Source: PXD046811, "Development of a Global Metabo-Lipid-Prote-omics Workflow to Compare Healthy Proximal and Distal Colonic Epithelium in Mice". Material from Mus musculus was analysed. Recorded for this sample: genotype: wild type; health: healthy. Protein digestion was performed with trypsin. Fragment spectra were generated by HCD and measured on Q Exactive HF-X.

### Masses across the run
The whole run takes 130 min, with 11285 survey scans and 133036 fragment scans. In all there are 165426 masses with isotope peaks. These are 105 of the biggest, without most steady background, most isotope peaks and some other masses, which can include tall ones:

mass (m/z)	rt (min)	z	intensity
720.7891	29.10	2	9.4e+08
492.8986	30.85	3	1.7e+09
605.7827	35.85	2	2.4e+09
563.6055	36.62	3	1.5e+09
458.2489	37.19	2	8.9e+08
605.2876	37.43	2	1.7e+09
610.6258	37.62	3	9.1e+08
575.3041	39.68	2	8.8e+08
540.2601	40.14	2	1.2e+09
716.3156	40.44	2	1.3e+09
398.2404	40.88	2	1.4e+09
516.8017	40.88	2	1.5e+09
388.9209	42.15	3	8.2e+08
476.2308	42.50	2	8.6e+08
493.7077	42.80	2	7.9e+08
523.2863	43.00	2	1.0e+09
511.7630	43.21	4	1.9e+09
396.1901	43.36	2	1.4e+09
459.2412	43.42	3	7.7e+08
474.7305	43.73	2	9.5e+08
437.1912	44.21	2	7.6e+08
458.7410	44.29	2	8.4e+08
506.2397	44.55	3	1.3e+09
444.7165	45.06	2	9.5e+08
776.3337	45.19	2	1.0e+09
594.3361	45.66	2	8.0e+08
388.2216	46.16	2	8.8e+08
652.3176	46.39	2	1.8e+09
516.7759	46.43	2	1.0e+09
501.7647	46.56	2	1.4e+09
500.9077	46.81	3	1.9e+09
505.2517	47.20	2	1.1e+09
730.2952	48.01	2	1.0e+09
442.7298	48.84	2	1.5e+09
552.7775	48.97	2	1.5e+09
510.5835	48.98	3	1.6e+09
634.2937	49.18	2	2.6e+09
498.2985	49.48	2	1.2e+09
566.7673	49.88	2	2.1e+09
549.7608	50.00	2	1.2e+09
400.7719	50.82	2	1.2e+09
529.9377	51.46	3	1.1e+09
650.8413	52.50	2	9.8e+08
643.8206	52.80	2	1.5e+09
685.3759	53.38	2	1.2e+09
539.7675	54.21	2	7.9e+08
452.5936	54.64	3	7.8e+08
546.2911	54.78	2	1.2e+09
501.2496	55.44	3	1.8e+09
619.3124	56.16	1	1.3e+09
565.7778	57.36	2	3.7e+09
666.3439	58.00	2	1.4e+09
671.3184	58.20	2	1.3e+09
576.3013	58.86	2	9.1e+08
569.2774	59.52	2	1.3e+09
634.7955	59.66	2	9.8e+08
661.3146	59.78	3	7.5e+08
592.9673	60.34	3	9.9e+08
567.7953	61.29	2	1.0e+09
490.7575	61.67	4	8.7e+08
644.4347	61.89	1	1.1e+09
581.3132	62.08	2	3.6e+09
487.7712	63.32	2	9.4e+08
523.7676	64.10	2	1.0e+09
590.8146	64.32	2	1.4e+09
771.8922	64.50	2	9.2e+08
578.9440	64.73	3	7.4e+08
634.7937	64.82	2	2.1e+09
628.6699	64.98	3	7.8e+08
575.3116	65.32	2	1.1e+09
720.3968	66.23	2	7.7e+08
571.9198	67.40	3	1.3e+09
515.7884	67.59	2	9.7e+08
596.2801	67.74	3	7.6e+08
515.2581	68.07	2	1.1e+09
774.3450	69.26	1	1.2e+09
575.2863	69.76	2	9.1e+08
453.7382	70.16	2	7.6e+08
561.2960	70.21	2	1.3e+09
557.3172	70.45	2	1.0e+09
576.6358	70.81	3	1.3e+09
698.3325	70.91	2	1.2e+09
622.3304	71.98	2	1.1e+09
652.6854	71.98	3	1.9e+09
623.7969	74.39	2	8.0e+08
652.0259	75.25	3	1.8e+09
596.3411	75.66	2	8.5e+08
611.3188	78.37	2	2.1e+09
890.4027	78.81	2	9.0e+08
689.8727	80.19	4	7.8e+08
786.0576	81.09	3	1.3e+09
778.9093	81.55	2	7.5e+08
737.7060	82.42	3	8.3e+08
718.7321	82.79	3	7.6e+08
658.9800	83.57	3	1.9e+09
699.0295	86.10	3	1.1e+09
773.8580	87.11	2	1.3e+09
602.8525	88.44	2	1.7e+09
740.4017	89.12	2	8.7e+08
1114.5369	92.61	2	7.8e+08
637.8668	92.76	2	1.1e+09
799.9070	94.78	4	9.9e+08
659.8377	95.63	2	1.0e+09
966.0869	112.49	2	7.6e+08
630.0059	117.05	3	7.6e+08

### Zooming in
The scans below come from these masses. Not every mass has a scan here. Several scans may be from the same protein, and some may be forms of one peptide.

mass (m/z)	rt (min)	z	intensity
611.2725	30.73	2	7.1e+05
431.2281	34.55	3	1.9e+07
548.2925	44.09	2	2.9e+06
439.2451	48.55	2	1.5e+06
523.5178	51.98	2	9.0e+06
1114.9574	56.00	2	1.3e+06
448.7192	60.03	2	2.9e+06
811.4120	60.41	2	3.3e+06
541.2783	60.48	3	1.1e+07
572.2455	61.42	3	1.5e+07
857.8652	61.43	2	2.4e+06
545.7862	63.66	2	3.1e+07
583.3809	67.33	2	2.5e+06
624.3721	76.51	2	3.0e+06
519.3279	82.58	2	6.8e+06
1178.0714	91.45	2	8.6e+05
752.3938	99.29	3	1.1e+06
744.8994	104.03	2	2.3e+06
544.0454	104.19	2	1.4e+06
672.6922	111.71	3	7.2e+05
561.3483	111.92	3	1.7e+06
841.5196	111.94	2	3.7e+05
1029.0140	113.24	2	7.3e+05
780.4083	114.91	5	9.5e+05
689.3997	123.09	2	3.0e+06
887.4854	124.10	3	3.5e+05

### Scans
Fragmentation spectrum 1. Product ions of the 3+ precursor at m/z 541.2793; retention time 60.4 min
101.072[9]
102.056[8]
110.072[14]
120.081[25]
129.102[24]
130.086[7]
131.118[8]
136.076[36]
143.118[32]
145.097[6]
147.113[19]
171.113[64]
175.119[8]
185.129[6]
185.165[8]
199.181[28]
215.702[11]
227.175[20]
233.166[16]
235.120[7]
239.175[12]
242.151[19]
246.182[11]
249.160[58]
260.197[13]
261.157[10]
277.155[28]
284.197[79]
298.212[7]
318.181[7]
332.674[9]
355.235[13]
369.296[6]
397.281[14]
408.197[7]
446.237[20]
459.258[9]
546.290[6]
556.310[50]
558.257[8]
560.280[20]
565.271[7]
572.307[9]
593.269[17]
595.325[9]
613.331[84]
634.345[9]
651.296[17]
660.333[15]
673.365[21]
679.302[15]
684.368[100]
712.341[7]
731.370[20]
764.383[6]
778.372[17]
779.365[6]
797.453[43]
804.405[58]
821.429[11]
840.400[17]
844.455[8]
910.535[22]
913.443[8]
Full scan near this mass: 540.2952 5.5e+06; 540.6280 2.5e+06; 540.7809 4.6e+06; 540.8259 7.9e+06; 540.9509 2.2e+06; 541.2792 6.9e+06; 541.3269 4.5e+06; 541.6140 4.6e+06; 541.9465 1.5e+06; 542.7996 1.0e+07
Call: DGKYSQVLANGLDNK - 90%
Annotated peaks: 101.072 imm. Q | 129.102 y1-18 | 130.086 y1-17 | 136.076 imm. Y | 147.113 y1 | 261.157 y2 | 446.237 b8^2 | 546.290 y5 | 660.333 y6 | 679.302 b6 | 731.370 y7 | 778.372 b7 | 844.455 y8

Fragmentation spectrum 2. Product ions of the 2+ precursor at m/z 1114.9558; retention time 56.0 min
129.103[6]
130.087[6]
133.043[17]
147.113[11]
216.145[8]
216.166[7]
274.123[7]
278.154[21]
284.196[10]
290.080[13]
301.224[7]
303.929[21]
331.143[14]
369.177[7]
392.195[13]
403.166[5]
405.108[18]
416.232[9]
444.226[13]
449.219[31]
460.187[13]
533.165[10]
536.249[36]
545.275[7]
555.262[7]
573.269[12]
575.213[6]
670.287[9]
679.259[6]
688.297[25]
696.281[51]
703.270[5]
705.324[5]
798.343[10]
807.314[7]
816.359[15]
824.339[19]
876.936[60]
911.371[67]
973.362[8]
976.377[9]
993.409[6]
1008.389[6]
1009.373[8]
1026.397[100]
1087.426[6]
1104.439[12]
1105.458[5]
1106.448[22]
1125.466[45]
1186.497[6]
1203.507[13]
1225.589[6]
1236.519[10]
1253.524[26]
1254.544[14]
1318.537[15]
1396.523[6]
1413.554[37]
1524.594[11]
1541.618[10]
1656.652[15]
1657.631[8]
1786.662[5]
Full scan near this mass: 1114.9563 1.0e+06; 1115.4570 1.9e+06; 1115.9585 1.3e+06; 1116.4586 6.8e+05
Call: LGLC[Carbamidomethyl]EDQC[Carbamidomethyl]QVDSQC[Carbamidomethyl]SGNMK - 99%
Annotated peaks: 129.103 y1-18 | 130.087 y1-17 | 133.043 imm. C(cam) | 147.113 y1 | 274.123 internal-LC[Carbamidomethyl] | 278.154 y2 | 284.196 b3 | 290.080 internal-C[Carbamidomethyl]E | 331.143 internal-GLC[Carbamidomethyl] | 392.195 y3 | 403.166 internal-LC[Carbamidomethyl]E | 405.108 internal-C[Carbamidomethyl]ED | 416.232 a4 | 444.226 b4 | 449.219 y4 | 460.187 internal-GLC[Carbamidomethyl]E | 533.165 internal-C[Carbamidomethyl]EDQ | 536.249 y5 | 545.275 a5 | 555.262 b5-18 | 573.269 b5 | 670.287 b6-18 | 679.259 y6-17 | 688.297 b6 | 696.281 y6 | 798.343 b7-18 | 807.314 y7-17 | 816.359 b7 | 824.339 y7 | 911.371 y8 | 973.362 y16^2 | 976.377 b8 | 1008.389 y9-18 | 1009.373 y9-17 | 1026.397 y9 | 1087.426 b9-17 | 1104.439 b9 | 1106.448 precursor-17^2 | 1125.466 y10 | 1186.497 b10-17 | 1203.507 b10 | 1253.524 y11 | 1318.537 b11 | 1396.523 y12-17 | 1413.554 y12 | 1524.594 y13-17 | 1541.618 y13 | 1656.652 y14

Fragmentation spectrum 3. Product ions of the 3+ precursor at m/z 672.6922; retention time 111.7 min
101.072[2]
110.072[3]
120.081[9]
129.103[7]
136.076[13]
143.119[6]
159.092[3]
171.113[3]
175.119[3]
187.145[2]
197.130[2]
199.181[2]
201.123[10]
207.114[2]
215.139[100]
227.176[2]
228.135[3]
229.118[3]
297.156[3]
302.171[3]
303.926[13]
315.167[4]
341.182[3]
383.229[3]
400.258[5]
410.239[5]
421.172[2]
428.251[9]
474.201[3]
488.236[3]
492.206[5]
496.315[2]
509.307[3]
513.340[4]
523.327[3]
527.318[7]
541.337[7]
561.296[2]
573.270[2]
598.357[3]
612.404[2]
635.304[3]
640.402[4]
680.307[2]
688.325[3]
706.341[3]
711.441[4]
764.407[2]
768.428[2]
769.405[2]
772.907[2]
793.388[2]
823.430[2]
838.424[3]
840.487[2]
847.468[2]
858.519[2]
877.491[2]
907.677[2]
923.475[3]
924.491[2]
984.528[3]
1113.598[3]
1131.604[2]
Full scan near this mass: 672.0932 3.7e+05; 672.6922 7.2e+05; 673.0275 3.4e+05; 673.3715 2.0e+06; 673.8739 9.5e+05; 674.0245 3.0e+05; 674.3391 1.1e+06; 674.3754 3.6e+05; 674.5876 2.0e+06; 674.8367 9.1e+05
Call: GLGLMYFIHHYLPEGLR - 99%
Annotated peaks: 110.072 imm. H | 120.081 imm. F | 136.076 imm. Y | 143.119 a2 | 171.113 b2 | 175.119 y1 | 228.135 b3 | 561.296 y9^2 | 772.907 y12^2 | 838.424 y13^2 | 847.468 y7 | 923.475 y15^2 | 984.528 y8
Apparently also in the isolation window: LGGSLIVAFEGSPV (2+), giving 215.139 y2 | 302.171 y3 | 315.167 b4 | 428.251 b5 | 488.236 y5 | 541.337 b6 | 635.304 y6 | 640.402 b7 | 706.341 y7 | 711.441 b8 | 1131.604 b12

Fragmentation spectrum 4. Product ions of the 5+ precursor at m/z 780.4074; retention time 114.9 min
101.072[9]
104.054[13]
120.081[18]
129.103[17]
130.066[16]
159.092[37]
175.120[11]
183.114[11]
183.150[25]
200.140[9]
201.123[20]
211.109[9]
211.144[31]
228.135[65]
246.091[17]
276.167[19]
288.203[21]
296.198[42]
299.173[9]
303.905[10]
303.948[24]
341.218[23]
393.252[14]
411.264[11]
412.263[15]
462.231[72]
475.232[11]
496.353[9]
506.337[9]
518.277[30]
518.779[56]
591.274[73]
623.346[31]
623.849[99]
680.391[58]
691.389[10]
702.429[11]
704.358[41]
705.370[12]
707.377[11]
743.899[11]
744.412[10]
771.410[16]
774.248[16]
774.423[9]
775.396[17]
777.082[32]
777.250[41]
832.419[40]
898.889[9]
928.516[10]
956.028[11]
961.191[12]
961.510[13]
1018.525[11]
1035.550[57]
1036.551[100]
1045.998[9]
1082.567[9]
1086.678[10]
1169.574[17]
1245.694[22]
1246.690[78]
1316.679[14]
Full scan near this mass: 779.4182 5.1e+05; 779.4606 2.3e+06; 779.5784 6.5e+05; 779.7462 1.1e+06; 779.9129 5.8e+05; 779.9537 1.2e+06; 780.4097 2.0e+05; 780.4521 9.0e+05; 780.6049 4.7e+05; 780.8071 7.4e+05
Call: LNLAFIANLFNKYPALHKPENQDIDWGALEGETR - 90%
Annotated peaks: 101.072 imm. Q | 120.081 imm. F | 159.092 imm. W | 175.120 y1 | 200.140 a2 | 211.109 b2-17 | 228.135 b2 | 276.167 y2 | 299.173 internal-NLA | 341.218 b3 | 462.231 y4 | 591.274 y5 | 680.391 b12^2 | 704.358 y6 | 775.396 y7 | 832.419 y8

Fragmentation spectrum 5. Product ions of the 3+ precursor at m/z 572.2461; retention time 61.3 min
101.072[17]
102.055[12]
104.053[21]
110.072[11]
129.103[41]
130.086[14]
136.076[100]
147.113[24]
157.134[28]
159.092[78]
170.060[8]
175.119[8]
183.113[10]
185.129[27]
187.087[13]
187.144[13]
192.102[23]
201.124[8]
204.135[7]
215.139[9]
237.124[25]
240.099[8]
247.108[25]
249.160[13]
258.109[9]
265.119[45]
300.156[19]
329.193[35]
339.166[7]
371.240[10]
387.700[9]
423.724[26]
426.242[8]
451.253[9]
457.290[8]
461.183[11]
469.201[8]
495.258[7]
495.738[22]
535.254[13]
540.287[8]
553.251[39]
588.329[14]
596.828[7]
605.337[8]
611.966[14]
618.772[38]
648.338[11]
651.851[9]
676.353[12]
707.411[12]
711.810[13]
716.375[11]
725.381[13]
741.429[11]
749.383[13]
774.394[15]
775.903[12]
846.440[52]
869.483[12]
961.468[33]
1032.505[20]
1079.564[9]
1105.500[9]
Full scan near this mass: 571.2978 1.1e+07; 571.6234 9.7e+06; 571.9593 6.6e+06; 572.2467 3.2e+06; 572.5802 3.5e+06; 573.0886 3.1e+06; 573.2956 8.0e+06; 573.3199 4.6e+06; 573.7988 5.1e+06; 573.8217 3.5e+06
Call: EYWMDSEGEMKPGR - 99%
Annotated peaks: 102.055 a1 | 104.053 imm. M | 136.076 imm. Y | 159.092 imm. W | 175.119 y1 | 265.119 a2 | 329.193 y3 | 387.700 y7^2 | 457.290 y4 | 461.183 b3-18 | 495.738 y9^2 | 553.251 y10^2 | 588.329 y5 | 618.772 y11^2 | 711.810 y12^2 | 774.394 y7 | 1105.500 y10

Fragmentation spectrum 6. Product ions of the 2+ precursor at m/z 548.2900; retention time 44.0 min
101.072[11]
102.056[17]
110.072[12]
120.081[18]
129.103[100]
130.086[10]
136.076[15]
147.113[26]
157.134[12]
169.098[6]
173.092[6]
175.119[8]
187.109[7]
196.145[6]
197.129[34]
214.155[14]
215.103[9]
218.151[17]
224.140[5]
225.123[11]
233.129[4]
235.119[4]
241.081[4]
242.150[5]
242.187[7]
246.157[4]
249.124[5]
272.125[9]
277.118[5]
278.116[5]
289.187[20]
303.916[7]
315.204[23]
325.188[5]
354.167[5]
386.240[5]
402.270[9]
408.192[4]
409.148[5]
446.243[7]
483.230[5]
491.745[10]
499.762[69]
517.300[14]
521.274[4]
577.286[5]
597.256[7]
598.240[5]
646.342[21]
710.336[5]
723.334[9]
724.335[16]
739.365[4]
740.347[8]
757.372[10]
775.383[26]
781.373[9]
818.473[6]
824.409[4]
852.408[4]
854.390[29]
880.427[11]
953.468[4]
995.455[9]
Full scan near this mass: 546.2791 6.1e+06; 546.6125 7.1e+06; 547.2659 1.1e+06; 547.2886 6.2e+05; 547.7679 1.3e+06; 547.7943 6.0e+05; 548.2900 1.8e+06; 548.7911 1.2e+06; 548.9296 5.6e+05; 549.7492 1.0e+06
Call: LKNYMMPAK - 99%
Annotated peaks: 129.103 y1-18 | 130.086 y1-17 | 136.076 imm. Y | 147.113 y1 | 218.151 y2 | 242.187 b2 | 315.204 y3 | 446.243 y4 | 483.230 y8-17^2 | 491.745 y8^2 | 577.286 y5 | 740.347 y6 | 781.373 b6 | 854.390 y7

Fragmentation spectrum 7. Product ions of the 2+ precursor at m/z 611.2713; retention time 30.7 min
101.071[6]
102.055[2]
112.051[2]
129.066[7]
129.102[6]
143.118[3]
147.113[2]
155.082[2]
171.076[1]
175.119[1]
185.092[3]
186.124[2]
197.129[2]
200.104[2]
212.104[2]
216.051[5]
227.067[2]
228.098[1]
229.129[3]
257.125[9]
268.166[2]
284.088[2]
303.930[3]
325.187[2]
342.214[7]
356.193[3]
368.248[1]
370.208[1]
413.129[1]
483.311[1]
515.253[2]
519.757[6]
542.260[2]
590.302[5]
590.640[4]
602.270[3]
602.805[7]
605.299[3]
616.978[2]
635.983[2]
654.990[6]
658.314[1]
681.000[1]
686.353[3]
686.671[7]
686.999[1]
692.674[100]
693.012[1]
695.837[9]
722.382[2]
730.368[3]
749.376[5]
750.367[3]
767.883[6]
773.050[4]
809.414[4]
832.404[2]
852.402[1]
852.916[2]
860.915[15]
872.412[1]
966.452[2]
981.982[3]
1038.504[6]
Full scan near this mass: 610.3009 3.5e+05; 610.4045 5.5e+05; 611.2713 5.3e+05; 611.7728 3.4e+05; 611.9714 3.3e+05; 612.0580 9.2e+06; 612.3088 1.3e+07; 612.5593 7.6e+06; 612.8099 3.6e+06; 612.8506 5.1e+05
Call: EN[Ammonia-loss]GESSSSWKK - 40% / something else - 60%
Annotated peaks: 102.055 a1 | 129.102 y1-18 | 147.113 y1 | 227.067 b2 | 284.088 b3 | 413.129 b4 | 602.270 precursor-18^2 | 722.382 y6 | 809.414 y7

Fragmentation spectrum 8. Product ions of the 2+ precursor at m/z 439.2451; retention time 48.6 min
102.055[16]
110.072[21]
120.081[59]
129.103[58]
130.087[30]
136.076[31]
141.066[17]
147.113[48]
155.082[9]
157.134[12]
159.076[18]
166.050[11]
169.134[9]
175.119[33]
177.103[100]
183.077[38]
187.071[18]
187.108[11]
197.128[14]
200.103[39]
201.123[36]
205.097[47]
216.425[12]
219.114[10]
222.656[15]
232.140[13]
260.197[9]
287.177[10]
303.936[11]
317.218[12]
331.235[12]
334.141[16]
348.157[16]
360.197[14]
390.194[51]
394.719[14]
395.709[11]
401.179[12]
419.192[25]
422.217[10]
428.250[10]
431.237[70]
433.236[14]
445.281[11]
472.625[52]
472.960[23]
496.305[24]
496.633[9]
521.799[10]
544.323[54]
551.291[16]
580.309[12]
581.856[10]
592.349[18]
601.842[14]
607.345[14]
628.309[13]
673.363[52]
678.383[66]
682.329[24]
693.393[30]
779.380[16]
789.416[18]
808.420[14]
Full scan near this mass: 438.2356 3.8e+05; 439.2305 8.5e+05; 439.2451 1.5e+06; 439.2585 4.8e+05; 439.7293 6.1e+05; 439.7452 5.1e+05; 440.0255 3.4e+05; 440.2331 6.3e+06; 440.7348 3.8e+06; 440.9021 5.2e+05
Call: AQAFEAIK - 99%
Annotated peaks: 102.055 imm. E | 120.081 imm. F | 129.103 y1-18 | 130.087 y1-17 | 147.113 y1 | 183.077 b2-17 | 200.103 b2 | 260.197 y2 | 331.235 y3 | 348.157 internal-AFE | 394.719 y7-18^2 | 401.179 b4-17 | 419.192 internal-AFEA | 607.345 y5 | 678.383 y6 | 789.416 y7-17
Apparently also in the isolation window: GFEIAQGR (2+), giving 175.119 y1 | 205.097 b2 | 232.140 y2 | 334.141 b3 | 360.197 y3 | 431.237 y4 | 544.323 y5 | 673.363 y6

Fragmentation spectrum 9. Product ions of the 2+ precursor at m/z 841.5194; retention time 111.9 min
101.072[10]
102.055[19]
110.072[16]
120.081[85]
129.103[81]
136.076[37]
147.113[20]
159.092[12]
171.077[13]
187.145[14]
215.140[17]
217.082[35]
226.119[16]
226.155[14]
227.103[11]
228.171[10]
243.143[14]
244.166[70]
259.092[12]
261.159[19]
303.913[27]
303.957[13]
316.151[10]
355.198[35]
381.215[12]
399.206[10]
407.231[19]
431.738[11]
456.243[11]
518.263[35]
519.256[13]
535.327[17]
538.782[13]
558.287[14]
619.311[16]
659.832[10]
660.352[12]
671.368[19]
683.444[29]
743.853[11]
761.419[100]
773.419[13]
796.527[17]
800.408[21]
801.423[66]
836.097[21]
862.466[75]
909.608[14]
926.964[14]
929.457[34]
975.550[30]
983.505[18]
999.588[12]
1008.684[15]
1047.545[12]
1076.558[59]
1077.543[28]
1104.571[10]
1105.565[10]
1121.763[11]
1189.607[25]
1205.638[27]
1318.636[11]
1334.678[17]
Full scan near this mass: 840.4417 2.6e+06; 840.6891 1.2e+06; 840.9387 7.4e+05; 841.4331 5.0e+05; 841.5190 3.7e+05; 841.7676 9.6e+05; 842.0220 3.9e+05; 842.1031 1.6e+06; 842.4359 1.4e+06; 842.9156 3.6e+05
Call: VKDSMLVLLPVLLNK - 90%
Annotated peaks: 129.103 y1-18 | 147.113 y1 | 228.171 b2 | 243.143 y2-18 | 261.159 y2 | 683.444 y6 | 773.419 b7 | 796.527 y7 | 909.608 y8 | 999.588 b9 | 1008.684 y9 | 1121.763 y10

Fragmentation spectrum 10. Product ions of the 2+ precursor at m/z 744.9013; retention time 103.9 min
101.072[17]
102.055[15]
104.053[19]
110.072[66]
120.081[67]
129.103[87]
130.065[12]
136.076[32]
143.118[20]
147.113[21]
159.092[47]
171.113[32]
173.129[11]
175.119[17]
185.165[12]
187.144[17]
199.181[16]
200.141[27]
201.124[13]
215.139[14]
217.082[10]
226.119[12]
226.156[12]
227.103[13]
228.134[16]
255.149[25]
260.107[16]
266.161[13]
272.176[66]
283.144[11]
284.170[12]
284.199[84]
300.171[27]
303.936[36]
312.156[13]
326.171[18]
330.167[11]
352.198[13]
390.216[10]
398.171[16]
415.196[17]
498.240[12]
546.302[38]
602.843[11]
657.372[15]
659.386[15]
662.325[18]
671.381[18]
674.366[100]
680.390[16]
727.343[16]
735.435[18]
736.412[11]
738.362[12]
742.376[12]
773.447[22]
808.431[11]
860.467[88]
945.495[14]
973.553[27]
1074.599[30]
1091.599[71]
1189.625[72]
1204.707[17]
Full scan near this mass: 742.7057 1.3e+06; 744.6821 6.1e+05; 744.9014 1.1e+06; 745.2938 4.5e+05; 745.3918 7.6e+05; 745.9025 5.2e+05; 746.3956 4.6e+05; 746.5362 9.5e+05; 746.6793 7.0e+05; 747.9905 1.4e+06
Call: WLDTLSVPLSMAR - 99%
Annotated peaks: 104.053 imm. M | 159.092 imm. W | 175.119 y1 | 272.176 a2 | 300.171 b2 | 312.156 internal-LDT-18 | 330.167 internal-LDT | 415.196 b3 | 498.240 b4-18 | 674.366 y6 | 860.467 y8 | 973.553 y9 | 1074.599 y10 | 1189.625 y11

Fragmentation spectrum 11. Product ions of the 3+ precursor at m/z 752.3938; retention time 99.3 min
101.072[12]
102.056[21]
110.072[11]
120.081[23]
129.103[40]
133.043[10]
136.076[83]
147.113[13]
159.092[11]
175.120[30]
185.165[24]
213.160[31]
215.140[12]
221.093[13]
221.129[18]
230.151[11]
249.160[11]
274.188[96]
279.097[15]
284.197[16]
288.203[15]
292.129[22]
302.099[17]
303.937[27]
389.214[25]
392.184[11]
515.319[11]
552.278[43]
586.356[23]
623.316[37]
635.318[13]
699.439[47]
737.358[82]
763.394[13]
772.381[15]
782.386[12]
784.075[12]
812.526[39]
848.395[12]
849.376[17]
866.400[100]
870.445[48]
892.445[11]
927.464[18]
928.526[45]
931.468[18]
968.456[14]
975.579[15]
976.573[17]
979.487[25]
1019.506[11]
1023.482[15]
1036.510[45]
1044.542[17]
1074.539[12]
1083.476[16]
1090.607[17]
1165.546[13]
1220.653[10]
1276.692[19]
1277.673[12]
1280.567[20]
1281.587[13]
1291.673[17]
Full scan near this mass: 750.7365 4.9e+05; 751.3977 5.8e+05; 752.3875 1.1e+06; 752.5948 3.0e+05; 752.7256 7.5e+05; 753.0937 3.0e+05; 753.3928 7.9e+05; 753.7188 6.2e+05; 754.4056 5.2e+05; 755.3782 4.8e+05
Call: TKTALALLYDEGLENAYDVR - 99%
Annotated peaks: 102.056 imm. E | 136.076 imm. Y | 175.120 y1 | 230.151 b2 | 249.160 b5-18^2 | 274.188 y2 | 279.097 internal-YD | 302.099 internal-DEG | 389.214 y3 | 392.184 internal-LYD | 515.319 b5 | 552.278 y4 | 586.356 b6 | 623.316 y5 | 699.439 b7 | 737.358 y6 | 812.526 b8 | 848.395 y7-18 | 849.376 y7-17 | 866.400 y7 | 927.464 y16^2 | 975.579 b9 | 979.487 y8 | 1036.510 y9 | 1090.607 b10 | 1165.546 y10 | 1276.692 b12 | 1280.567 y11

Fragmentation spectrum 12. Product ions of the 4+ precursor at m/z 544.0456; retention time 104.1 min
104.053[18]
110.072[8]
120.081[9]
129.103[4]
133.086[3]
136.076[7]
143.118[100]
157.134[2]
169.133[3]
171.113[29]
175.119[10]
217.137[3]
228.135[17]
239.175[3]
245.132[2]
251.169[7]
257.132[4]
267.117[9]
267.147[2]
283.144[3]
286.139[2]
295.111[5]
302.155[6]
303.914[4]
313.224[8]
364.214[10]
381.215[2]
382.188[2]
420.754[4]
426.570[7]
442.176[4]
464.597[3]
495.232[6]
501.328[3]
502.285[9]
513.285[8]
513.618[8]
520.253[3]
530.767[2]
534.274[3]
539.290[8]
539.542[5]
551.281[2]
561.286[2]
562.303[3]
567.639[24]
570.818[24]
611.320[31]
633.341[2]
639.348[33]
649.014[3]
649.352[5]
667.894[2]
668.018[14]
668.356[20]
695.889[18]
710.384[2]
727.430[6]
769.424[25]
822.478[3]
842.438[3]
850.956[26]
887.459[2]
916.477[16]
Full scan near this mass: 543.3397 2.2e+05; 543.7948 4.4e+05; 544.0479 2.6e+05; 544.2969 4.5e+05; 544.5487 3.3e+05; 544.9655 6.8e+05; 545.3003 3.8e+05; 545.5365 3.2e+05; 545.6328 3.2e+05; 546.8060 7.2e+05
Call: GLGLMYFIHHYLPEGLRR as its M+1 isotope - 99%
Annotated peaks: 104.053 imm. M | 110.072 imm. H | 120.081 imm. F | 136.076 imm. Y | 143.118 a2 | 171.113 b2 | 175.119 y1 | 217.137 internal-LM-28 | 228.135 b3 | 245.132 internal-LM | 251.169 y4^2 | 267.117 internal-MY-28 | 295.111 internal-MY | 302.155 internal-GLM | 364.214 y6^2 | 420.754 y7^2 | 426.570 y10^3 | 501.328 y4 | 502.285 y8^2 | 513.285 y12^3 | 513.618 y12^3 iso1 | 539.290 precursor-18^4 | 539.542 precursor-17^4 | 561.286 internal-YFIH | 562.303 y9-17^2 | 567.639 y13^3 | 570.818 y9^2 | 611.320 y14^3 | 639.348 y10^2 | 649.014 y15^3 | 649.352 y15^3 iso1 | 668.018 y16^3 | 668.356 y16^3 iso1 | 695.889 y11^2 | 769.424 y12^2 | 842.438 y13-17^2 | 850.956 y13^2 | 916.477 y14^2

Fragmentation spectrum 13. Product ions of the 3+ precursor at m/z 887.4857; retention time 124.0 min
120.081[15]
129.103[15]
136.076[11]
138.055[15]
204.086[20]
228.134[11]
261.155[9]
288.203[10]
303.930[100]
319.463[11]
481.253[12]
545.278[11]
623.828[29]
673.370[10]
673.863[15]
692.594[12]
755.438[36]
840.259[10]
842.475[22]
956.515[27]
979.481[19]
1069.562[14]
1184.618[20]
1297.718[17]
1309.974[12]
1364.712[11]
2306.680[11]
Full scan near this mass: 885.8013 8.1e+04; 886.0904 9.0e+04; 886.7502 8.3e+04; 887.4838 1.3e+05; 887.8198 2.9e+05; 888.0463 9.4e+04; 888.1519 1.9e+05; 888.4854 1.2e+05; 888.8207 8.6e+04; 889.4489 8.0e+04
Call: KLDAM[Oxidation]GFTVLATVLDLNSPGALELR - 90%
Annotated peaks: 120.081 imm. F | 228.134 internal-LN | 288.203 y2 | 481.253 b9-18^2 | 623.828 b12-18^2 | 673.370 b13-18^2 | 673.863 b13-17^2 | 755.438 y7 | 842.475 y8 | 956.515 y9 | 979.481 b9 | 1184.618 y11 | 1297.718 y12

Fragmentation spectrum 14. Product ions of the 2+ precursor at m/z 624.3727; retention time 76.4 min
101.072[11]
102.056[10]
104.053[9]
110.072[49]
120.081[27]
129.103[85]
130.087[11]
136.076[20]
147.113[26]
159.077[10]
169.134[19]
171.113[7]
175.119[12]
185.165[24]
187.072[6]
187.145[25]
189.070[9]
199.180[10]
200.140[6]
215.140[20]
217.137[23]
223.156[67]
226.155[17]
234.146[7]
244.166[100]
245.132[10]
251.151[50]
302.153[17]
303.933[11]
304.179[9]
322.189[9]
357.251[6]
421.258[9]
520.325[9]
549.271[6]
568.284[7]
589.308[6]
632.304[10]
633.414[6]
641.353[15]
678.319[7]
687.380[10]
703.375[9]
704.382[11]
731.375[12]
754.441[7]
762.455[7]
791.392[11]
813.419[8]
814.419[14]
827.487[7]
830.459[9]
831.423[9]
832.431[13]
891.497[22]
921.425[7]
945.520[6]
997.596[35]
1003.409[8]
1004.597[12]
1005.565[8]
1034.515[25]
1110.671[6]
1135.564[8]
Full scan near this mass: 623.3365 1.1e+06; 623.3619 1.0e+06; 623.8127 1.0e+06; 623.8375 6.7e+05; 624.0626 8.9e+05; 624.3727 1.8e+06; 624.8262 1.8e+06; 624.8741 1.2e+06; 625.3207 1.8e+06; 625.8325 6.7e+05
Call: HIAVVLEEIPK - 99%
Annotated peaks: 102.056 imm. E | 110.072 imm. H | 129.103 y1-18 | 130.087 y1-17 | 147.113 y1 | 171.113 internal-AV | 223.156 a2 | 226.155 y2-18 | 244.166 y2 | 251.151 b2 | 304.179 b3-18 | 322.189 b3 | 357.251 y3 | 421.258 b4 | 520.325 b5 | 633.414 b6 | 762.455 b7 | 827.487 y7 | 891.497 b8 | 997.596 y9 | 1110.671 y10

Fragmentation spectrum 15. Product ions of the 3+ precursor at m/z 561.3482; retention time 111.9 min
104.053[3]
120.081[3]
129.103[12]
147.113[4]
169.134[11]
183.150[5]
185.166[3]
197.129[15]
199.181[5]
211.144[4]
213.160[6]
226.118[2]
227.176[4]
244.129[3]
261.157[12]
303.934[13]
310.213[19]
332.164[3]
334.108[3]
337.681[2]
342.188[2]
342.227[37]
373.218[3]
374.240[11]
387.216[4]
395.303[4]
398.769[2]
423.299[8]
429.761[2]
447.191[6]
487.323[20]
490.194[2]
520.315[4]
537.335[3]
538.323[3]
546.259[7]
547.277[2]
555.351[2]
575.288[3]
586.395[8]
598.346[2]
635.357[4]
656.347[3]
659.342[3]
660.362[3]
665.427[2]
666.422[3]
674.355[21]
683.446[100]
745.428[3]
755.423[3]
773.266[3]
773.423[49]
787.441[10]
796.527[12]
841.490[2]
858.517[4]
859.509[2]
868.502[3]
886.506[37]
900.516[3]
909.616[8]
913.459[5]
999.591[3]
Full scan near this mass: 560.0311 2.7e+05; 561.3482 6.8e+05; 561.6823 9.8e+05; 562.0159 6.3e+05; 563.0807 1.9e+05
Same neutral mass as scan 9, at another charge and at about the same time. The peaks in common include scan 9's b7, b9, y1, y2, y6, y7 and y8.
Call: VKDSMLVLLPVLLNK - 99%
Annotated peaks: 104.053 imm. M | 129.103 y1-18 | 147.113 y1 | 169.134 internal-PV-28 | 185.166 internal-LV-28 | 197.129 internal-PV | 199.181 internal-LL-28 | 211.144 b2-17 | 213.160 internal-LV | 227.176 internal-LL | 244.129 y2-17 | 261.157 y2 | 310.213 internal-LPV | 332.164 internal-SML | 334.108 internal-DSM | 337.681 b6^2 | 342.227 y6^2 | 374.240 y3 | 387.216 b7^2 | 398.769 y7^2 | 423.299 internal-VLLP | 447.191 internal-DSML | 487.323 y4 | 555.351 precursor-18^3 | 586.395 y5 | 656.347 b6-18 | 666.422 y6-17 | 674.355 b6 | 683.446 y6 | 745.428 a7 | 773.423 b7 | 796.527 y7 | 858.517 a8 | 868.502 b8-18 | 886.506 b8 | 909.616 y8 | 999.591 b9

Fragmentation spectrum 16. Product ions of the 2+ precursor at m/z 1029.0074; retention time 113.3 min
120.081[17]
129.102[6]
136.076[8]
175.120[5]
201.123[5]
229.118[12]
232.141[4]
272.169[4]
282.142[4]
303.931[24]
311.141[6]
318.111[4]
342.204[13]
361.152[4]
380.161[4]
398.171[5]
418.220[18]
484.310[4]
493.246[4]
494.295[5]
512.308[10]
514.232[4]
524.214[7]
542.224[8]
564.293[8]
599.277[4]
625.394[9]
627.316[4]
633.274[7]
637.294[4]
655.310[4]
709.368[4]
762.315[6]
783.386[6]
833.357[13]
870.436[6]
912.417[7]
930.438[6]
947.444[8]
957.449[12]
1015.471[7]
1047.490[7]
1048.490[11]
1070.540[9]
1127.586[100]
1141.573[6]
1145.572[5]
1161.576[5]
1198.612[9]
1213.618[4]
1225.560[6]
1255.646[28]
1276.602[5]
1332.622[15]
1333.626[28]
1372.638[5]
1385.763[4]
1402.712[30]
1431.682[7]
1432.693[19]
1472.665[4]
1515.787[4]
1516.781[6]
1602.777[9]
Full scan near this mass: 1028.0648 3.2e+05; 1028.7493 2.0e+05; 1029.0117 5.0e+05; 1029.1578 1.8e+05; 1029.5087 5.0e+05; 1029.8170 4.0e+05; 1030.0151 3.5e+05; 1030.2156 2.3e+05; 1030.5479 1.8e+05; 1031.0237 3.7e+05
Call: GSSFYIFGAPPVSTLDWGR - 90%
Annotated peaks: 120.081 imm. F | 136.076 imm. Y | 175.120 y1 | 232.141 y2 | 311.141 internal-FY | 361.152 b4-18 | 380.161 internal-SFY-18 | 398.171 internal-SFY | 418.220 y3 | 514.232 a5 | 524.214 b5-18 | 542.224 b5 | 564.293 y10^2 | 627.316 a6 | 637.294 b6-18 | 655.310 b6 | 912.417 b9-18 | 930.438 b9 | 1127.586 y10 | 1198.612 y11 | 1255.646 y12 | 1402.712 y13 | 1515.787 y14 | 1516.781 y14 iso1
Apparently also in the isolation window: EVLLGIVGDLTIAESNC[Carbamidomethyl]PR (2+), giving 229.118 b2 | 342.204 b3 | 512.308 b5 | 625.394 b6 | 633.274 y5 | 762.315 y6 | 833.357 y7 | 1047.490 y9 | 1332.622 y12 | 1431.682 y13

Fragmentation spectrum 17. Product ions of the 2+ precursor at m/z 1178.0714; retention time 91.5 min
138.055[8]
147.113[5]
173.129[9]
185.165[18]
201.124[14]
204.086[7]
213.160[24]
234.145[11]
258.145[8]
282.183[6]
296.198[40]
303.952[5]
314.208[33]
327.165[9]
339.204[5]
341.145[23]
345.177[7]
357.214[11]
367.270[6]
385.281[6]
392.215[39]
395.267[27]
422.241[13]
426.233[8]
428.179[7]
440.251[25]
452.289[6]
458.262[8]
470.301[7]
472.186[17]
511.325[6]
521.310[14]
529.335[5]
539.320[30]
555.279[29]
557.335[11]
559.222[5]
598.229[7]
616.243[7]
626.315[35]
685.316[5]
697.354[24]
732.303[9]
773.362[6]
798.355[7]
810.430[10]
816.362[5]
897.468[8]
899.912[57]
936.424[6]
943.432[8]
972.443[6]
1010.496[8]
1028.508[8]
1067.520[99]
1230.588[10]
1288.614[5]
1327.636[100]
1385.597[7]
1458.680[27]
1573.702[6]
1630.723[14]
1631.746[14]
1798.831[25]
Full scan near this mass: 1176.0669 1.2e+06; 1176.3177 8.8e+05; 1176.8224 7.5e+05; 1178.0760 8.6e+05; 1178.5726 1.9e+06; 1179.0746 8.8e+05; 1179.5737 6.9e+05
Call: IVTVGSPAGDMPYPC[Carbamidomethyl]LAAYGTSK - 99%
Annotated peaks: 147.113 y1 | 173.129 internal-VT-28 | 185.165 a2 | 201.124 internal-VT | 213.160 b2 | 234.145 y2 | 258.145 internal-TVG | 296.198 b3-18 | 314.208 b3 | 341.145 internal-PAGD | 345.177 internal-TVGS | 357.214 internal-VTVG | 392.215 y4 | 395.267 b4-18 | 452.289 b5-18 | 470.301 b5 | 472.186 internal-PAGDM | 529.335 a6 | 539.320 b6-18 | 555.279 y5 | 557.335 b6 | 626.315 y6 | 697.354 y7 | 810.430 y8 | 897.468 b10 | 899.912 y17^2 | 943.432 y18^2 | 1010.496 b11-18 | 1028.508 b11 | 1067.520 y10 | 1230.588 y11 | 1288.614 b13 | 1327.636 y12 | 1458.680 y13 | 1573.702 y14 | 1630.723 y15 | 1798.831 y17

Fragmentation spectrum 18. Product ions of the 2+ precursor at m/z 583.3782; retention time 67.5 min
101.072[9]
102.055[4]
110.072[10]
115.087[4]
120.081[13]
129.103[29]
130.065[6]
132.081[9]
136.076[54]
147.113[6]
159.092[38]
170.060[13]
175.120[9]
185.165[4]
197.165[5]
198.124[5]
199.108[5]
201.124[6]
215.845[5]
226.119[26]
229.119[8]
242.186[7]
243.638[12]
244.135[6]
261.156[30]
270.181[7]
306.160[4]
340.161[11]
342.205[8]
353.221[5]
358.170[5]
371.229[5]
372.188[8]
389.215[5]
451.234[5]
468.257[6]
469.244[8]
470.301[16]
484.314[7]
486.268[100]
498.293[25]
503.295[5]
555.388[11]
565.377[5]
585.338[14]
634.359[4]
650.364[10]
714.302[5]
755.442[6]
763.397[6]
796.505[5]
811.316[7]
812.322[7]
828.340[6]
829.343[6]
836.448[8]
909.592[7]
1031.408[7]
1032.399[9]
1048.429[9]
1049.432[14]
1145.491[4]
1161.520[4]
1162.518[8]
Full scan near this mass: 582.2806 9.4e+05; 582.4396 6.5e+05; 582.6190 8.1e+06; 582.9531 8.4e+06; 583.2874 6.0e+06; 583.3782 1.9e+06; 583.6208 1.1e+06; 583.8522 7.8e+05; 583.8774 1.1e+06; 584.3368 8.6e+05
Call: KQLLLANIPR - 55% / something else - 45%
Annotated peaks: 101.072 imm. Q | 175.120 y1 | 353.221 b3-17 | 796.505 y7 | 909.592 y8

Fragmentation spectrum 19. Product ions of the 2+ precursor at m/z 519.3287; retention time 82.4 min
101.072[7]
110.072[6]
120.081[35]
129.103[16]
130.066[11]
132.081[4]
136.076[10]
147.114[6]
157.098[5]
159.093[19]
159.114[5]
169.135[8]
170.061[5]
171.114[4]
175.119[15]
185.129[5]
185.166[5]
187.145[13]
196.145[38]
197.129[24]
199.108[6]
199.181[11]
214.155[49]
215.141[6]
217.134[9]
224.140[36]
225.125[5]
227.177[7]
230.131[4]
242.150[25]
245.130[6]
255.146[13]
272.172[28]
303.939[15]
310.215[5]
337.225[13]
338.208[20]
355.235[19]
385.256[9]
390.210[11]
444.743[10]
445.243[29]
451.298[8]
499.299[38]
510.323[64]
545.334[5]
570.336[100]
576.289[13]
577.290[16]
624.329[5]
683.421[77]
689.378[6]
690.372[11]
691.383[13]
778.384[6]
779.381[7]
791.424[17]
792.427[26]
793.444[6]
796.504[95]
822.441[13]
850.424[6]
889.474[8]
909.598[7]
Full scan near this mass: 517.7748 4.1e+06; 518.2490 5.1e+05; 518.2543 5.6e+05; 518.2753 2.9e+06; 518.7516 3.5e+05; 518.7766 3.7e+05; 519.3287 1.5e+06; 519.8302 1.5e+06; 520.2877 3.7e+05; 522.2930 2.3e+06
Call: QLLLANIPR - 99%
Annotated peaks: 101.072 a1 | 175.119 y1 | 185.129 internal-LA | 199.181 internal-LL-28 | 214.155 a2 | 224.140 b2-18 | 225.125 b2-17 | 227.177 internal-LL | 242.150 b2 | 255.146 y2-17 | 272.172 y2 | 337.225 b3-18 | 338.208 b3-17 | 355.235 b3 | 385.256 y3 | 499.299 y4 | 510.323 precursor-18^2 | 570.336 y5 | 683.421 y6 | 796.504 y7 | 909.598 y8

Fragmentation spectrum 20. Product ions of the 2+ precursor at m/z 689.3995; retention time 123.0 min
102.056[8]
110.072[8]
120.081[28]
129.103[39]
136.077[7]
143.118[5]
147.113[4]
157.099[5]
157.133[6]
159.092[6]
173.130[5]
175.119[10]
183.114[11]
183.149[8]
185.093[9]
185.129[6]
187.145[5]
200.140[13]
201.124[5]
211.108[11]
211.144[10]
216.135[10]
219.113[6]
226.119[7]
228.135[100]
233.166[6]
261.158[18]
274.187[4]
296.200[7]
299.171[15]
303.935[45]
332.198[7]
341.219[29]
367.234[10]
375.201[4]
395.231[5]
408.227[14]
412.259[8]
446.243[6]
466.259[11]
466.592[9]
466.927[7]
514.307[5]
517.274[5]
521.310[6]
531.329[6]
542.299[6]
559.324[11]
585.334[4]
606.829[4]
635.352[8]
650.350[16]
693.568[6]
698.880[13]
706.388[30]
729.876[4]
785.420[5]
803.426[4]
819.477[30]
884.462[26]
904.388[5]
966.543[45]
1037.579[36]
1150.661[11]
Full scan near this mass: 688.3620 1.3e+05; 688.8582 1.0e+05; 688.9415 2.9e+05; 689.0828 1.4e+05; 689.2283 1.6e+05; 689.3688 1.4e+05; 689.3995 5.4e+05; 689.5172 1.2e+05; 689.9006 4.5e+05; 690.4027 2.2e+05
Call: LNLAFIANLFNK - 99%
Annotated peaks: 120.081 imm. F | 129.103 y1-18 | 147.113 y1 | 157.133 internal-LA-28 | 185.129 internal-LA | 200.140 a2 | 211.108 b2-17 | 219.113 internal-AF | 228.135 b2 | 261.158 y2 | 299.171 internal-NLA | 332.198 internal-LAF | 341.219 b3 | 375.201 internal-NLF | 395.231 b4-17 | 408.227 y3 | 412.259 b4 | 446.243 internal-NLAF | 521.310 y4 | 531.329 a5 | 542.299 b5-17 | 559.324 b5 | 635.352 y5 | 706.388 y6 | 819.477 y7 | 966.543 y8 | 1037.579 y9 | 1150.661 y10

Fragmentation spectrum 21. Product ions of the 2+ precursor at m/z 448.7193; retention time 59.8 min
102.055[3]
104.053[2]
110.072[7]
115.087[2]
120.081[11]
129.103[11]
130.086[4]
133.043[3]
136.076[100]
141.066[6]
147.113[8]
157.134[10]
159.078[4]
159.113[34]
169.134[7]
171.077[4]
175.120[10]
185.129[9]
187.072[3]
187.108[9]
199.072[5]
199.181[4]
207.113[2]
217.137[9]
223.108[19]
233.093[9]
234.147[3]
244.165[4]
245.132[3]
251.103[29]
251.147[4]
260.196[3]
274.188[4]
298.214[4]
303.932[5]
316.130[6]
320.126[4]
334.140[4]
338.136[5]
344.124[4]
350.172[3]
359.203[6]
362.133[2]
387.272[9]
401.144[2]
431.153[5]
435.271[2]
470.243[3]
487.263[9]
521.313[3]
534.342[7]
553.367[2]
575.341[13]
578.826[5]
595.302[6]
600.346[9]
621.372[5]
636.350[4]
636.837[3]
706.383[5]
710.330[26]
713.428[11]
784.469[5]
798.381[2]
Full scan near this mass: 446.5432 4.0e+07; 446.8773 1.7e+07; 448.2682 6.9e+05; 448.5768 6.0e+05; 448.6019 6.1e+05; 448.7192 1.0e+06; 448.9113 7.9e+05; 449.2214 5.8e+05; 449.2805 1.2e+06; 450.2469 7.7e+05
Call: SVDC[Carbamidomethyl]FLR - 90%
Annotated peaks: 120.081 imm. F | 133.043 imm. C(cam) | 159.113 a2 | 175.120 y1 | 187.108 b2 | 435.271 y3 | 595.302 y4 | 710.330 y5
Apparently also in the isolation window: LALIQPSR (2+), giving 185.129 b2 | 298.214 b3 | 359.203 y3 | 487.263 y4 | 600.346 y5 | 713.428 y6 | 784.469 y7

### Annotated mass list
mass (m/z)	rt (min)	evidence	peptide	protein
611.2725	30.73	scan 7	EN[Ammonia-loss]GESSSSWKK (only a guess)	Camk1d, if the peptide is right
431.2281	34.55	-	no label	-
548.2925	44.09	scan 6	LKNYMMPAK	Lars1
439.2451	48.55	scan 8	AQAFEAIK	Mrpl57
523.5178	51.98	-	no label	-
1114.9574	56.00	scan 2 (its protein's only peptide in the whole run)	LGLC[Carbamidomethyl]EDQC[Carbamidomethyl]QVDSQC[Carbamidomethyl]SGNMK	Wfdc2 (rests on one peptide)
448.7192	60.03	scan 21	SVDC[Carbamidomethyl]FLR	Stxbp3
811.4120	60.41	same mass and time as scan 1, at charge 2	DGKYSQVLANGLDNK	Rps18
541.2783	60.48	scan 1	DGKYSQVLANGLDNK	Rps18
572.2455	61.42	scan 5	EYWMDSEGEMKPGR	Sub1
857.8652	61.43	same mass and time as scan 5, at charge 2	EYWMDSEGEMKPGR	Sub1
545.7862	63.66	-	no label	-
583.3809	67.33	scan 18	KQLLLANIPR (uncertain)	Hsd11b2, if the peptide is right
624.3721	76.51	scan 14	HIAVVLEEIPK	Stxbp3
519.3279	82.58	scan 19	QLLLANIPR	Hsd11b2
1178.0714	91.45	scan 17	IVTVGSPAGDMPYPC[Carbamidomethyl]LAAYGTSK	Hsd11b2
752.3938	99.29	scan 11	TKTALALLYDEGLENAYDVR	Sntg2
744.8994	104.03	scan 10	WLDTLSVPLSMAR	Sntg2
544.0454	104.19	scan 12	GLGLMYFIHHYLPEGLRR as its M+1 isotope	Hsd11b2
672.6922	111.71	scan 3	GLGLMYFIHHYLPEGLR	Hsd11b2
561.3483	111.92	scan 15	VKDSMLVLLPVLLNK	Stxbp3
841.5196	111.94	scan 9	VKDSMLVLLPVLLNK	Stxbp3
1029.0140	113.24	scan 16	GSSFYIFGAPPVSTLDWGR	Sntg2
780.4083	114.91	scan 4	LNLAFIANLFNKYPALHKPENQDIDWGALEGETR	Lcp1
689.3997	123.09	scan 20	LNLAFIANLFNK	Lcp1
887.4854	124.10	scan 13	KLDAM[Oxidation]GFTVLATVLDLNSPGALELR	Hsd11b2

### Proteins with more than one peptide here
- Scans 3, 12, 13, 17 and 19: 5 peptides of 11-beta-hydroxysteroid dehydrogenase type 2 (Hsd11b2, P51661). These scans cover residues 101-125, 214-236, 281-289 and 343-360 of its 386 residues. Scan 18 may belong here too.
- Scans 4 and 20: 2 peptides of Plastin-2 (Lcp1, Q61233). These scans cover residues 362-395 of its 627 residues.
- Scans 9, 14, 15 and 21: 3 peptides of Syntaxin-binding protein 3 (Stxbp3, Q60770). These scans cover residues 87-93, 296-306 and 383-397 of its 592 residues.
- Scans 10, 11 and 16: 3 peptides of Gamma-2-syntrophin (Sntg2, Q925E0). These scans cover residues 25-44, 216-228 and 325-343 of its 539 residues.